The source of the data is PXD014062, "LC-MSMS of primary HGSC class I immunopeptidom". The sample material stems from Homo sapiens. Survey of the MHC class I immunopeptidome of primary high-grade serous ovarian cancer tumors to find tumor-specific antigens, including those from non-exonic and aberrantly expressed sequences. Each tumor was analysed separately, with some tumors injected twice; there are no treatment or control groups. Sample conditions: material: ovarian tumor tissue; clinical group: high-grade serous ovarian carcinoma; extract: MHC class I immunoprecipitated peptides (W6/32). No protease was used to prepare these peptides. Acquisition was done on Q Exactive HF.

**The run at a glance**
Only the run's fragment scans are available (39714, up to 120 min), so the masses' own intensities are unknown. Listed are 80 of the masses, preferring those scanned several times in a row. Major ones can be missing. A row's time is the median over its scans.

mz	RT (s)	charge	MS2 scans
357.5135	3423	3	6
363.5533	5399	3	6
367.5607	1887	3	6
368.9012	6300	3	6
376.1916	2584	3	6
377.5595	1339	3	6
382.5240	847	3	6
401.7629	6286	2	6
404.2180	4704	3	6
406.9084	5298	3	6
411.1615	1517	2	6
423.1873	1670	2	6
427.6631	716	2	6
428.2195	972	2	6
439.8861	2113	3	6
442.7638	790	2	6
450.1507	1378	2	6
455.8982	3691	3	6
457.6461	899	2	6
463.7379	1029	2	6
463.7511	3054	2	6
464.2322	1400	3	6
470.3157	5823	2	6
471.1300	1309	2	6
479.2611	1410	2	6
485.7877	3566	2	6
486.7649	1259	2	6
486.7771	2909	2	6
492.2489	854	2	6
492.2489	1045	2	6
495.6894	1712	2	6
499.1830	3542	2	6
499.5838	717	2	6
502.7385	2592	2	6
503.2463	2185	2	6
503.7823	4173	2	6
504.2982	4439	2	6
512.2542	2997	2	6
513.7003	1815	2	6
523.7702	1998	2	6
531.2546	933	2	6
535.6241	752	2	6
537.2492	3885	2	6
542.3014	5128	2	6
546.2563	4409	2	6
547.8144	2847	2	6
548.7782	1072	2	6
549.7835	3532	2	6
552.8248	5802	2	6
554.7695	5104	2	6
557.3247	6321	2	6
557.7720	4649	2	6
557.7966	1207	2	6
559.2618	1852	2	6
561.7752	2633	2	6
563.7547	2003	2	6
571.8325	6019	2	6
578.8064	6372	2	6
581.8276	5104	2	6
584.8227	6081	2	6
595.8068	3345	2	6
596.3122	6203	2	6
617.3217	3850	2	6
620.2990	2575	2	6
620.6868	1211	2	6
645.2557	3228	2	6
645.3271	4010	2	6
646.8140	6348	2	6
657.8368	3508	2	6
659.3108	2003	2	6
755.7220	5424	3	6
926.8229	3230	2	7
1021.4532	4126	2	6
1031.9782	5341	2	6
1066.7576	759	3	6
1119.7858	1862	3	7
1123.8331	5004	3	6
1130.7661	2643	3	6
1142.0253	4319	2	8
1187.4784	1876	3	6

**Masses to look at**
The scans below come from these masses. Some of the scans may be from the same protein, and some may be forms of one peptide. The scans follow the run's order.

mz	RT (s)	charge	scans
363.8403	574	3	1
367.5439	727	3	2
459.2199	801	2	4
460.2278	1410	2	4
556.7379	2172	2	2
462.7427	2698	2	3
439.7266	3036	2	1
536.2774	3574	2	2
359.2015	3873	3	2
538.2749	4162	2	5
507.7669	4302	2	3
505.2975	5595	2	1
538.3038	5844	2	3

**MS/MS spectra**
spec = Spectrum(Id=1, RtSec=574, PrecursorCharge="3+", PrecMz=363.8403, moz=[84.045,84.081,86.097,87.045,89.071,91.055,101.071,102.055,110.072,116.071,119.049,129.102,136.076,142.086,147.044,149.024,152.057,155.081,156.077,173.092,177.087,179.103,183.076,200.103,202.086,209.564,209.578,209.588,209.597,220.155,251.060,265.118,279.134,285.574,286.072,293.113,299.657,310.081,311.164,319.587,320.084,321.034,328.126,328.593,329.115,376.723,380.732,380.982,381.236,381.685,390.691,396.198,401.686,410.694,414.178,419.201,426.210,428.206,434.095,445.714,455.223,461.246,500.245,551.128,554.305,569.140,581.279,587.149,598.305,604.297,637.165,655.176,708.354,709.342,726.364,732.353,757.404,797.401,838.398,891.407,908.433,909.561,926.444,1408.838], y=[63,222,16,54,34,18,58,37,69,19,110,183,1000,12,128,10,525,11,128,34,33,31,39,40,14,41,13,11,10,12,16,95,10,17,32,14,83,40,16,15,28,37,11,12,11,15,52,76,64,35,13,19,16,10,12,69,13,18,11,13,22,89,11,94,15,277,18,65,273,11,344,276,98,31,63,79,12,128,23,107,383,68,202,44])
Suggested sequence: YEAQHRQSA (99%)
Peaks accounted for:
| m/z | ion |
|---|---|
| 84.045 | immonium E-H2O |
| 101.071 | immonium Q |
| 102.055 | immonium E |
| 110.072 | immonium H |
| 136.076 | immonium Y |
| 177.087 | y2 |
| 265.118 | a2 |
| 293.113 | b2 |
| 299.657 | y5++ |
| 390.691 | y7-NH3++ |
| 461.246 | y4 |
| 581.279 | y5-NH3 |
| 598.305 | y5 |
| 708.354 | y6-H2O |
| 709.342 | y6-NH3 |
| 726.364 | y6 |
| 797.401 | y7 |
| 908.433 | y8-H2O |
| 926.444 | y8 |

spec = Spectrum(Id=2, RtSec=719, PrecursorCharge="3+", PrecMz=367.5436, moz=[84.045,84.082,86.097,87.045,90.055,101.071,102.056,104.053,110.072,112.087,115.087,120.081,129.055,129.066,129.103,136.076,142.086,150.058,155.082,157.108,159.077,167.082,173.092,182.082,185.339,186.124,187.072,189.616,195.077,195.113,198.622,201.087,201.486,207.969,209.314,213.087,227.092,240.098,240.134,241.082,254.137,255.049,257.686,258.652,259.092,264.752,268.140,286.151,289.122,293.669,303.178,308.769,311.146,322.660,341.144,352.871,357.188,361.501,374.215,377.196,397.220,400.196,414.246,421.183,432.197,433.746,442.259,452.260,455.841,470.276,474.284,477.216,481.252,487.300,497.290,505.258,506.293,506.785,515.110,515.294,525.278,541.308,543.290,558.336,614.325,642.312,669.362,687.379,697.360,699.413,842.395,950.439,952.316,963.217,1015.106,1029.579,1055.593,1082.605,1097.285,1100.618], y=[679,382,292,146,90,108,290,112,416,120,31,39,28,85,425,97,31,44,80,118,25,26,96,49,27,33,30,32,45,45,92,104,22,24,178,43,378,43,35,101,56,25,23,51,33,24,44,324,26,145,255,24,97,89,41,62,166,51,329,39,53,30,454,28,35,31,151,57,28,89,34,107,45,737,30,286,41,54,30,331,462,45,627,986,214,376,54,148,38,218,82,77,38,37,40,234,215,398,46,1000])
Suggested sequence: REKEALRQA (99%)
Peaks accounted for:
| m/z | ion |
|---|---|
| 84.045 | immonium E-H2O |
| 84.082 | immonium K-NH3 |
| 86.097 | immonium L/I |
| 90.055 | y1 |
| 101.071 | immonium Q |
| 102.056 | immonium E |
| 112.087 | immonium R-NH3 |
| 198.622 | b3-H2O++ |
| 201.087 | y2-NH3 |
| 268.140 | b2-H2O |
| 286.151 | b2 |
| 357.188 | y3-NH3 |
| 374.215 | y3 |
| 397.220 | b3-NH3 |
| 414.246 | b3 |
| 433.746 | b7-NH3++ |
| 442.259 | b7++ |
| 470.276 | y4-NH3 |
| 487.300 | y4 |
| 506.293 | b8++ |
| 515.294 | a4 |
| 525.278 | b4-H2O |
| 541.308 | y5-NH3 |
| 543.290 | b4 |
| 558.336 | y5 |
| 614.325 | b5 |
| 669.362 | y6-H2O |
| 687.379 | y6 |
| 1100.618 | precursor |

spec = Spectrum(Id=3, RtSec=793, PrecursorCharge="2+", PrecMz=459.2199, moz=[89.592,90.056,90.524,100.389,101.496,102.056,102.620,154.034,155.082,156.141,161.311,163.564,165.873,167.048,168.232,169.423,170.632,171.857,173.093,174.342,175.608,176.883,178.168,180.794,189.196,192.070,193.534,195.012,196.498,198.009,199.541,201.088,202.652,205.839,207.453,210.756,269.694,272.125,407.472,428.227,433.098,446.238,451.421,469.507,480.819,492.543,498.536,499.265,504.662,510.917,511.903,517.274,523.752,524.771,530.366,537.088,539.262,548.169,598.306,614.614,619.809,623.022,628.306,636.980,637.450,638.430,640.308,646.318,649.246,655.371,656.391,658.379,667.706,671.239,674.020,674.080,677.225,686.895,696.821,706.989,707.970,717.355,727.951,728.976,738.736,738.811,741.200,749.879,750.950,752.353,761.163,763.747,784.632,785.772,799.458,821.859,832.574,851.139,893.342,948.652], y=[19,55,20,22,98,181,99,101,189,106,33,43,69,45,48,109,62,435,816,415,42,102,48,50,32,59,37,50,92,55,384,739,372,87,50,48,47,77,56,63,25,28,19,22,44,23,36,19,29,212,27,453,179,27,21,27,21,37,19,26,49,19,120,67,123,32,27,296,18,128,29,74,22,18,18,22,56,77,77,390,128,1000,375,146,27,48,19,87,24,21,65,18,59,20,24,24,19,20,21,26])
Suggested sequence: AEAEARAEA (95%)
Peaks accounted for:
| m/z | ion |
|---|---|
| 90.056 | y1 |
| 102.056 | immonium E |
| 173.093 | a2 |
| 201.088 | b2 |
| 272.125 | b3 |
| 428.227 | y4-H2O |
| 446.238 | y4 |
| 499.265 | y5-H2O |
| 517.274 | y5 |
| 628.306 | b6 |
| 646.318 | y6 |
| 717.355 | y7 |

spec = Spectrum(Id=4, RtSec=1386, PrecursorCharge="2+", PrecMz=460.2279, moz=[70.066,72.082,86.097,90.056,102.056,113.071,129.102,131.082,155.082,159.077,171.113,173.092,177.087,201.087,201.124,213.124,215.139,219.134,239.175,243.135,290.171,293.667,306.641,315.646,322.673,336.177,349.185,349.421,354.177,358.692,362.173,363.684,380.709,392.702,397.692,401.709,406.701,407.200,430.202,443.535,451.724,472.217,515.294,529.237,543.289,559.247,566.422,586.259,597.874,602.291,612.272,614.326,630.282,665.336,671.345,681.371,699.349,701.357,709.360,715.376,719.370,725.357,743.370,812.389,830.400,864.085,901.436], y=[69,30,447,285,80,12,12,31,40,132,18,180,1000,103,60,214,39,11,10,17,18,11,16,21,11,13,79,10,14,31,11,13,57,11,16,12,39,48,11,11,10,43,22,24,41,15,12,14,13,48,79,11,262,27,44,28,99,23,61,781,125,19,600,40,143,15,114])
Suggested sequence: AEDRGTLSA (99%)
Peaks accounted for:
| m/z | ion |
|---|---|
| 86.097 | immonium L/I |
| 90.056 | y1 |
| 102.056 | immonium E |
| 159.077 | y2-H2O |
| 173.092 | a2 |
| 177.087 | y2 |
| 201.087 | b2 |
| 201.124 | LS internal |
| 215.139 | TL internal |
| 290.171 | y3 |
| 293.667 | y6-H2O++ |
| 306.641 | b6-H2O++ |
| 315.646 | b6++ |
| 406.701 | b8-H2O++ |
| 430.202 | DRGT internal |
| 472.217 | b4 |
| 529.237 | b5 |
| 602.291 | a6 |
| 612.272 | b6-H2O |
| 630.282 | b6 |
| 701.357 | y7-H2O |
| 715.376 | a7 |
| 719.370 | y7 |
| 725.357 | b7-H2O |
| 743.370 | b7 |
| 812.389 | b8-H2O |
| 830.400 | b8 |

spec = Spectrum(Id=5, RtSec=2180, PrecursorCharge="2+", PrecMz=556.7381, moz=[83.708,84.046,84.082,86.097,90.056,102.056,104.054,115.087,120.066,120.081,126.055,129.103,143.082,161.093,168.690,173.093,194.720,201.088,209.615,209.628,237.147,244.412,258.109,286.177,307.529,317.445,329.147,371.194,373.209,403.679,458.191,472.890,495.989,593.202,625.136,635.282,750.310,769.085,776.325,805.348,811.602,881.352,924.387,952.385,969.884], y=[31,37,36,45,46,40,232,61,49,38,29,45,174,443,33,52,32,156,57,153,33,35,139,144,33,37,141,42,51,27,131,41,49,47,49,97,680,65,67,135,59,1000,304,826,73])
Suggested sequence: AERYDDMAAA (99%)
Peaks accounted for:
| m/z | ion |
|---|---|
| 84.046 | immonium E-H2O |
| 90.056 | y1 |
| 102.056 | immonium E |
| 104.054 | immonium M |
| 143.082 | y2-H2O |
| 161.093 | y2 |
| 173.093 | a2 |
| 201.088 | b2 |
| 635.282 | b5 |
| 750.310 | b6 |
| 881.352 | b7 |
| 924.387 | a8 |
| 952.385 | b8 |

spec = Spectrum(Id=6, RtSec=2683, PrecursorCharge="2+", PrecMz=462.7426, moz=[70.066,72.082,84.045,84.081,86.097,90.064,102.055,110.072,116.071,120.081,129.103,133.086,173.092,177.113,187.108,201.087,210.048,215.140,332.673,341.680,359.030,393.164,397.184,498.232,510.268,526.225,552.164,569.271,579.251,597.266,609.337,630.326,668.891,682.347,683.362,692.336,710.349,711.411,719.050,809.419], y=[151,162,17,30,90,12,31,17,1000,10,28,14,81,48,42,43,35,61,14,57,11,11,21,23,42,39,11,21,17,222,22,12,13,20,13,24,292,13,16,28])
Suggested sequence: AETSHALVP (98%)
Peaks accounted for:
| m/z | ion |
|---|---|
| 70.066 | immonium P |
| 72.082 | immonium V |
| 84.045 | immonium E-H2O |
| 86.097 | immonium L/I |
| 102.055 | immonium E |
| 110.072 | immonium H |
| 116.071 | y1 |
| 173.092 | a2 |
| 201.087 | b2 |
| 215.140 | y2 |
| 397.184 | TSHA internal |
| 498.232 | a5 |
| 526.225 | b5 |
| 569.271 | a6 |
| 579.251 | b6-H2O |
| 597.266 | b6 |
| 692.336 | b7-H2O |
| 710.349 | b7 |
| 809.419 | b8 |

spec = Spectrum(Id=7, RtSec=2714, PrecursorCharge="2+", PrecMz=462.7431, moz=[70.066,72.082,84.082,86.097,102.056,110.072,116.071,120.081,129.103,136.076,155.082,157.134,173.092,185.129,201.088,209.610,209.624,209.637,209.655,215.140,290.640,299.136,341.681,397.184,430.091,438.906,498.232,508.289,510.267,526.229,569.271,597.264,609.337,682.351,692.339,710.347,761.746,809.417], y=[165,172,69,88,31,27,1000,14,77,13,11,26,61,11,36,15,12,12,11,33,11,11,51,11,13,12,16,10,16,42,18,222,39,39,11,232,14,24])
The same precursor as scan 6. The peaks in common include scan 6's b2, b5, b6, b7, b8, y1 and y2.
Suggested sequence: AETSHALVP (99%)
Peaks accounted for:
| m/z | ion |
|---|---|
| 70.066 | immonium P |
| 72.082 | immonium V |
| 86.097 | immonium L/I |
| 102.056 | immonium E |
| 110.072 | immonium H |
| 116.071 | y1 |
| 157.134 | AL-CO internal |
| 173.092 | a2 |
| 185.129 | AL internal |
| 201.088 | b2 |
| 215.140 | y2 |
| 299.136 | b6++ |
| 397.184 | TSHA internal |
| 498.232 | a5 |
| 526.229 | b5 |
| 569.271 | a6 |
| 597.264 | b6 |
| 682.351 | a7 |
| 692.339 | b7-H2O |
| 710.347 | b7 |
| 809.417 | b8 |

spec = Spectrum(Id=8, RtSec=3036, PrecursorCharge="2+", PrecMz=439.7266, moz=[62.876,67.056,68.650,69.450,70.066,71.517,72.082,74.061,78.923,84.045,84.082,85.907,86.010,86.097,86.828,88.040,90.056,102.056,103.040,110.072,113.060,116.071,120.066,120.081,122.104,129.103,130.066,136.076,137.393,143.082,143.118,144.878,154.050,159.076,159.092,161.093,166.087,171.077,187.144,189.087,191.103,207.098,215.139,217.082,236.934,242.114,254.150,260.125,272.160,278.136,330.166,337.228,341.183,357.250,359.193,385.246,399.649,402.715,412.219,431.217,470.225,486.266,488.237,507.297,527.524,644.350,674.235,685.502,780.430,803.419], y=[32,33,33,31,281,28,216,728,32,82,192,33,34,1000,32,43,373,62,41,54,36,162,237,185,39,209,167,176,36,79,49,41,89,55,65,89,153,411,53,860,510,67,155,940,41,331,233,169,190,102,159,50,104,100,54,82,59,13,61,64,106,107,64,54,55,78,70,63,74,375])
Suggested sequence: SEITGLSTA (99%)
Peaks accounted for:
| m/z | ion |
|---|---|
| 74.061 | immonium T |
| 84.045 | immonium E-H2O |
| 86.097 | immonium L/I |
| 90.056 | y1 |
| 102.056 | immonium E |
| 189.087 | a2 |
| 191.103 | y2 |
| 217.082 | b2 |
| 254.150 | ITG-H2O internal |
| 260.125 | y3-H2O |
| 272.160 | ITG internal |
| 278.136 | y3 |
| 330.166 | b3 |
| 359.193 | TGLS internal |
| 385.246 | ITGL internal |
| 431.217 | b4 |
| 470.225 | b5-H2O |
| 488.237 | b5 |

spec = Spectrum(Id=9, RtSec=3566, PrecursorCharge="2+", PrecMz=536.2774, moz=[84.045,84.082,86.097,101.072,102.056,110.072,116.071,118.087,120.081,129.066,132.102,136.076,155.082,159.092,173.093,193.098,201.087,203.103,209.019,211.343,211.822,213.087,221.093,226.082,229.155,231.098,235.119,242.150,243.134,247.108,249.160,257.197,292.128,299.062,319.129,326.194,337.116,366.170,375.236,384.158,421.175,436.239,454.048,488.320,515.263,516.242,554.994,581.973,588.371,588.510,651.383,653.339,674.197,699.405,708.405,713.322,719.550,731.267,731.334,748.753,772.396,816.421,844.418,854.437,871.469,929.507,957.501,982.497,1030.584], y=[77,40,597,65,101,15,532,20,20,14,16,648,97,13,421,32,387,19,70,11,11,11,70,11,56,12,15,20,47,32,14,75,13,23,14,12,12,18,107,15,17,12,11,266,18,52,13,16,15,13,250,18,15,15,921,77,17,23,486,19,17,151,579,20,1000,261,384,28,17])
Suggested sequence: AEYGYIRTV (99%)
Peaks accounted for:
| m/z | ion |
|---|---|
| 84.045 | immonium E-H2O |
| 86.097 | immonium L/I |
| 102.056 | immonium E |
| 118.087 | y1 |
| 136.076 | immonium Y |
| 173.093 | a2 |
| 193.098 | YG-CO internal |
| 201.087 | b2 |
| 221.093 | YG internal |
| 326.194 | y5++ |
| 375.236 | y3 |
| 384.158 | YGY internal |
| 421.175 | b4 |
| 436.239 | y7++ |
| 488.320 | y4 |
| 651.383 | y5 |
| 708.405 | y6 |
| 854.437 | y7-NH3 |
| 871.469 | y7 |
| 982.497 | y8-H2O |

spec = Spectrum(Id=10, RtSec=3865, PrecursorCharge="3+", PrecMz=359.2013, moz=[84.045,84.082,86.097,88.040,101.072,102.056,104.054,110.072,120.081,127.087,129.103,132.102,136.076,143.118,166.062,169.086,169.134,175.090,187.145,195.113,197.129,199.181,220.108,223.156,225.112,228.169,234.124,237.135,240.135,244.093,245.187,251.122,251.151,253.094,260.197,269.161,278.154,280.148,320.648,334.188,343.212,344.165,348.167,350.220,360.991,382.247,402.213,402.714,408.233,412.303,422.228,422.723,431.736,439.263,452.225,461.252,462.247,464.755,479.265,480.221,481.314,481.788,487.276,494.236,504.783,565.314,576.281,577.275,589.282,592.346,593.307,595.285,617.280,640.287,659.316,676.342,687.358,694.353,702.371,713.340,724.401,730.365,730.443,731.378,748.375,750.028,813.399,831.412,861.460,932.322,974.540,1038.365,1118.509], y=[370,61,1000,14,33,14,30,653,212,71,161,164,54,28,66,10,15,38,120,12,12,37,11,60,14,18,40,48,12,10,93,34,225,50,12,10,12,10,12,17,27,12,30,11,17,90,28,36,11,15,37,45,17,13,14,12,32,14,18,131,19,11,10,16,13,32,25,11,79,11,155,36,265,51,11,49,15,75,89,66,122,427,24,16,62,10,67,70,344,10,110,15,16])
Suggested sequence: TLHDQVHLL (99%)
Peaks accounted for:
| m/z | ion |
|---|---|
| 84.045 | immonium Q-NH3 |
| 86.097 | immonium L/I |
| 88.040 | immonium D |
| 101.072 | immonium Q |
| 110.072 | immonium H |
| 132.102 | y1 |
| 187.145 | a2 |
| 197.129 | b2-H2O |
| 223.156 | LH-CO internal |
| 225.112 | b4-H2O++ |
| 237.135 | VH internal |
| 244.093 | DQ internal |
| 245.187 | y2 |
| 251.151 | LH internal |
| 253.094 | HD internal |
| 334.188 | b3-H2O |
| 350.220 | VHL internal |
| 382.247 | y3 |
| 422.228 | y7-H2O++ |
| 422.723 | y7-NH3++ |
| 479.265 | y8-NH3++ |
| 480.221 | HDQV internal |
| 481.314 | y4 |
| 494.236 | LHDQ internal |
| 577.275 | b5-H2O |
| 592.346 | y5-NH3 |
| 595.285 | b5 |
| 676.342 | b6-H2O |
| 694.353 | b6 |
| 724.401 | y6 |
| 813.399 | b7-H2O |
| 831.412 | b7 |
| 861.460 | y7 |
| 974.540 | y8 |

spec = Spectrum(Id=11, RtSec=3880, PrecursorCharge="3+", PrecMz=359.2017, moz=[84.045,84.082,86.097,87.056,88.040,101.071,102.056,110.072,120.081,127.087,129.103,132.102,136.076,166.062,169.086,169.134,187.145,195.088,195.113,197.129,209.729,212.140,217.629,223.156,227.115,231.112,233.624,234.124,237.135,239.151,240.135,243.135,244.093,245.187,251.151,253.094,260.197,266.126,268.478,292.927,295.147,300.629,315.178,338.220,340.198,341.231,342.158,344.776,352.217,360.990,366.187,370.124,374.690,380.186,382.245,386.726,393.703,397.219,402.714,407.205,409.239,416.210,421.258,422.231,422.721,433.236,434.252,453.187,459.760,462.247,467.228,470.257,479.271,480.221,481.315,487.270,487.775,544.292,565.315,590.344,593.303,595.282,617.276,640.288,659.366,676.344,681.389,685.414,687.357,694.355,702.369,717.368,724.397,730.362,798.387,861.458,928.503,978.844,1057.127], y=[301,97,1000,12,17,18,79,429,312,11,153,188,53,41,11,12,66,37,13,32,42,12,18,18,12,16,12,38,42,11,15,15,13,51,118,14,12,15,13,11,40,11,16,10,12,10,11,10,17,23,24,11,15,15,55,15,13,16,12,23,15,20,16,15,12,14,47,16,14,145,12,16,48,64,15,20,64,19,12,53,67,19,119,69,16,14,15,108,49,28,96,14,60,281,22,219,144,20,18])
The same precursor as scan 10 and at about the same time. The peaks in common include scan 10's b5, b6, y1, y2, y3, y4, y6 and y7.
Suggested sequence: TLHDQVHLL (99%)
Peaks accounted for:
| m/z | ion |
|---|---|
| 84.045 | immonium Q-NH3 |
| 86.097 | immonium L/I |
| 88.040 | immonium D |
| 101.071 | immonium Q |
| 110.072 | immonium H |
| 132.102 | y1 |
| 187.145 | a2 |
| 197.129 | b2-H2O |
| 223.156 | LH-CO internal |
| 237.135 | VH internal |
| 244.093 | DQ internal |
| 245.187 | y2 |
| 251.151 | LH internal |
| 253.094 | HD internal |
| 382.245 | y3 |
| 407.205 | b7-H2O++ |
| 416.210 | b7++ |
| 422.231 | y7-H2O++ |
| 422.721 | y7-NH3++ |
| 467.228 | b4 |
| 480.221 | HDQV internal |
| 481.315 | y4 |
| 487.775 | y8++ |
| 595.282 | b5 |
| 676.344 | b6-H2O |
| 694.355 | b6 |
| 724.397 | y6 |
| 861.458 | y7 |

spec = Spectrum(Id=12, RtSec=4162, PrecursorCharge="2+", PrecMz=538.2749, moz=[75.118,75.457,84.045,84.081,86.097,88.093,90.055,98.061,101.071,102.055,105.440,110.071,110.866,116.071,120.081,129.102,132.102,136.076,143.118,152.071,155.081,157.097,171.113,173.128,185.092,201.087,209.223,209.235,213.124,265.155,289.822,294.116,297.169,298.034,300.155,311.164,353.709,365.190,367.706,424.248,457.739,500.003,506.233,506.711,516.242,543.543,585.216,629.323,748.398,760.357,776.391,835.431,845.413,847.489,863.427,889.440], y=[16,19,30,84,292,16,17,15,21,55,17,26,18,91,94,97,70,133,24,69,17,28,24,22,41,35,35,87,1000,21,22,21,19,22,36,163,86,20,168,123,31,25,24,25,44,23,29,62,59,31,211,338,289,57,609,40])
Suggested sequence: RETELFSPP (95%)
Peaks accounted for:
| m/z | ion |
|---|---|
| 84.045 | immonium E-H2O |
| 86.097 | immonium L/I |
| 98.061 | y1-H2O |
| 102.055 | immonium E |
| 116.071 | y1 |
| 120.081 | immonium F |
| 157.097 | SP-CO internal |
| 185.092 | SP internal |
| 213.124 | y2 |
| 300.155 | y3 |
| 516.242 | b4 |
| 629.323 | b5 |
| 748.398 | a6 |
| 776.391 | b6 |
| 835.431 | a7 |
| 845.413 | b7-H2O |
| 863.427 | b7 |

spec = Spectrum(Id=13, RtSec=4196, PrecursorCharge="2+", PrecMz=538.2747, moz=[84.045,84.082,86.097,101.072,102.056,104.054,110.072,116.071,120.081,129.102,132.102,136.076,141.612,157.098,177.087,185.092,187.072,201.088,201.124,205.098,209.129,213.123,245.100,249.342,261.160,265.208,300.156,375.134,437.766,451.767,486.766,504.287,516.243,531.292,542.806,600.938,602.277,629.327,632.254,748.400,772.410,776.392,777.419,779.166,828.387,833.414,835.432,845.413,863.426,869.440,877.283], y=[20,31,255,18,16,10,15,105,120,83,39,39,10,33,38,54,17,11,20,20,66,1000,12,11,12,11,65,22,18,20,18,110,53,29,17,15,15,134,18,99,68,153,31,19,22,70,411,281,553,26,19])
Same precursor as scan 12. The peaks in common include that scan's b4, b5, b6, b7, y1, y2 and y3.
Suggested sequence: RETELFSPP (95%)
Peaks accounted for:
| m/z | ion |
|---|---|
| 84.045 | immonium E-H2O |
| 86.097 | immonium L/I |
| 102.056 | immonium E |
| 116.071 | y1 |
| 120.081 | immonium F |
| 157.098 | SP-CO internal |
| 185.092 | SP internal |
| 213.123 | y2 |
| 261.160 | LF internal |
| 300.156 | y3 |
| 516.243 | b4 |
| 629.327 | b5 |
| 748.400 | a6 |
| 776.392 | b6 |
| 835.432 | a7 |
| 845.413 | b7-H2O |
| 863.426 | b7 |

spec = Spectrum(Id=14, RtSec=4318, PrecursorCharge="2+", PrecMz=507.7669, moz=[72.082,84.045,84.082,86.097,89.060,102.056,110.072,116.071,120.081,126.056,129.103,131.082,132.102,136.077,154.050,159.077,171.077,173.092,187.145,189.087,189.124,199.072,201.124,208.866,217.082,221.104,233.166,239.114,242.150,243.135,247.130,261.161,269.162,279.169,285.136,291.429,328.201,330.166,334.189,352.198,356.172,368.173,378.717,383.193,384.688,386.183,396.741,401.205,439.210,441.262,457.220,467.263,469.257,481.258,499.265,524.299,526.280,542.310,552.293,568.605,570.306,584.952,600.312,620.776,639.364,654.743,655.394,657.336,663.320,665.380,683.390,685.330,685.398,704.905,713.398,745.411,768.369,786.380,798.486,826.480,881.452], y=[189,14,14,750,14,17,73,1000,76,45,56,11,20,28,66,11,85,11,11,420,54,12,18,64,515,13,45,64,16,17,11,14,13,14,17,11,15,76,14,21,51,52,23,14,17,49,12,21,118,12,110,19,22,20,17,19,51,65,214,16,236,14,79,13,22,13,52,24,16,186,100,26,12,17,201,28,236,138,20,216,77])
Suggested sequence: SEIAFHTIP (99%)
Peaks accounted for:
| m/z | ion |
|---|---|
| 84.045 | immonium E-H2O |
| 86.097 | immonium L/I |
| 102.056 | immonium E |
| 110.072 | immonium H |
| 116.071 | y1 |
| 120.081 | immonium F |
| 189.087 | a2 |
| 199.072 | b2-H2O |
| 217.082 | b2 |
| 221.104 | HT-H2O internal |
| 239.114 | HT internal |
| 243.135 | EI internal |
| 285.136 | FH internal |
| 330.166 | b3 |
| 334.189 | HTI-H2O internal |
| 352.198 | HTI internal |
| 356.172 | AFH internal |
| 368.173 | FHT-H2O internal |
| 383.193 | b4-H2O |
| 384.688 | b7-H2O++ |
| 386.183 | FHT internal |
| 401.205 | b4 |
| 457.220 | AFHT internal |
| 467.263 | y4 |
| 469.257 | IAFH internal |
| 499.265 | FHTI internal |
| 657.336 | a6 |
| 685.330 | b6 |
| 768.369 | b7-H2O |
| 786.380 | b7 |
| 881.452 | b8-H2O |

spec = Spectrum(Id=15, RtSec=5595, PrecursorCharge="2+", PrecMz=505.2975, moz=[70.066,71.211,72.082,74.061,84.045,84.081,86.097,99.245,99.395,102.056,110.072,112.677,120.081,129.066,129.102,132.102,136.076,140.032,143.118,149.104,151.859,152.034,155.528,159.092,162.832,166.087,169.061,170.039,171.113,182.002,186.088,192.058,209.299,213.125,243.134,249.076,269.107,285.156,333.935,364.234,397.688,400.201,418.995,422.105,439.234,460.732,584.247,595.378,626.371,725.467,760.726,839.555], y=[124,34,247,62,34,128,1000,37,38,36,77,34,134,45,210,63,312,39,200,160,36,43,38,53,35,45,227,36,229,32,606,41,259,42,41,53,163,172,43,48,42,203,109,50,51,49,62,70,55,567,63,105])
Suggested sequence: GQVVIIHML (95%)
Peaks accounted for:
| m/z | ion |
|---|---|
| 72.082 | immonium V |
| 84.045 | immonium Q-NH3 |
| 86.097 | immonium L/I |
| 110.072 | immonium H |
| 132.102 | y1 |
| 169.061 | b2-NH3 |
| 186.088 | b2 |
| 285.156 | b3 |
| 364.234 | IIH internal |
| 400.201 | y3 |
| 626.371 | y5 |

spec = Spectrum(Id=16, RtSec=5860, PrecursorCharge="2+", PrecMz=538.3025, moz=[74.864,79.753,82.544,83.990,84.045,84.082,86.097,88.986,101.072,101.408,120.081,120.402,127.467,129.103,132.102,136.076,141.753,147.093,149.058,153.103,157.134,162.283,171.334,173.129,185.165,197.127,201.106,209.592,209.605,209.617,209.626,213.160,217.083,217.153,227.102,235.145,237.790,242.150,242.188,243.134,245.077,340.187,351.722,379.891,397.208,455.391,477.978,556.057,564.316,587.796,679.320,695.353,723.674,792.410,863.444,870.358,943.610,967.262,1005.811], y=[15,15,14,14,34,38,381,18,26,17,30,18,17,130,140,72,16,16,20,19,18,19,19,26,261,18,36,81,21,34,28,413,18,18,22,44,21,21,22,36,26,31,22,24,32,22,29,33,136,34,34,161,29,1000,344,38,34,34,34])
Suggested sequence: VLAPMFERL (99%)
Peaks accounted for:
| m/z | ion |
|---|---|
| 84.045 | immonium E-H2O |
| 86.097 | immonium L/I |
| 120.081 | immonium F |
| 132.102 | y1 |
| 185.165 | a2 |
| 213.160 | b2 |
| 564.316 | y4 |
| 695.353 | y5 |
| 792.410 | y6 |
| 863.444 | y7 |

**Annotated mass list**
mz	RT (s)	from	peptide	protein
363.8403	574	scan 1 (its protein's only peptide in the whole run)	YEAQHRQSA	SASH1 (rests on one peptide)
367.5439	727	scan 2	REKEALRQA	AFDN
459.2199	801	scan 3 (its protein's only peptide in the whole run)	AEAEARAEA	TRO (or a close relative) (rests on one peptide)
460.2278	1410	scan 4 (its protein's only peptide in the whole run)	AEDRGTLSA	NOP14 (rests on one peptide)
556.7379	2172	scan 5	AERYDDMAAA	YWHAG (or a close relative)
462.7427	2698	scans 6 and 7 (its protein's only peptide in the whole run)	AETSHALVP	MOAP1 (rests on one peptide)
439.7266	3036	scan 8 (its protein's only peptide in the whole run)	SEITGLSTA	TREX1 (rests on one peptide)
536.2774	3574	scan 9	AEYGYIRTV	PKP2
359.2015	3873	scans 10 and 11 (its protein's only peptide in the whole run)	TLHDQVHLL	ESR1 (rests on one peptide)
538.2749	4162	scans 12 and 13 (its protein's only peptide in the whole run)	RETELFSPP	TRMT5 (rests on one peptide)
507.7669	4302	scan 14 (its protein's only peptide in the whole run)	SEIAFHTIP	RETSAT (rests on one peptide)
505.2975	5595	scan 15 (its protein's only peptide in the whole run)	GQVVIIHML	AP3B1 (rests on one peptide)
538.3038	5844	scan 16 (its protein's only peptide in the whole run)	VLAPMFERL	LIMK2 (rests on one peptide)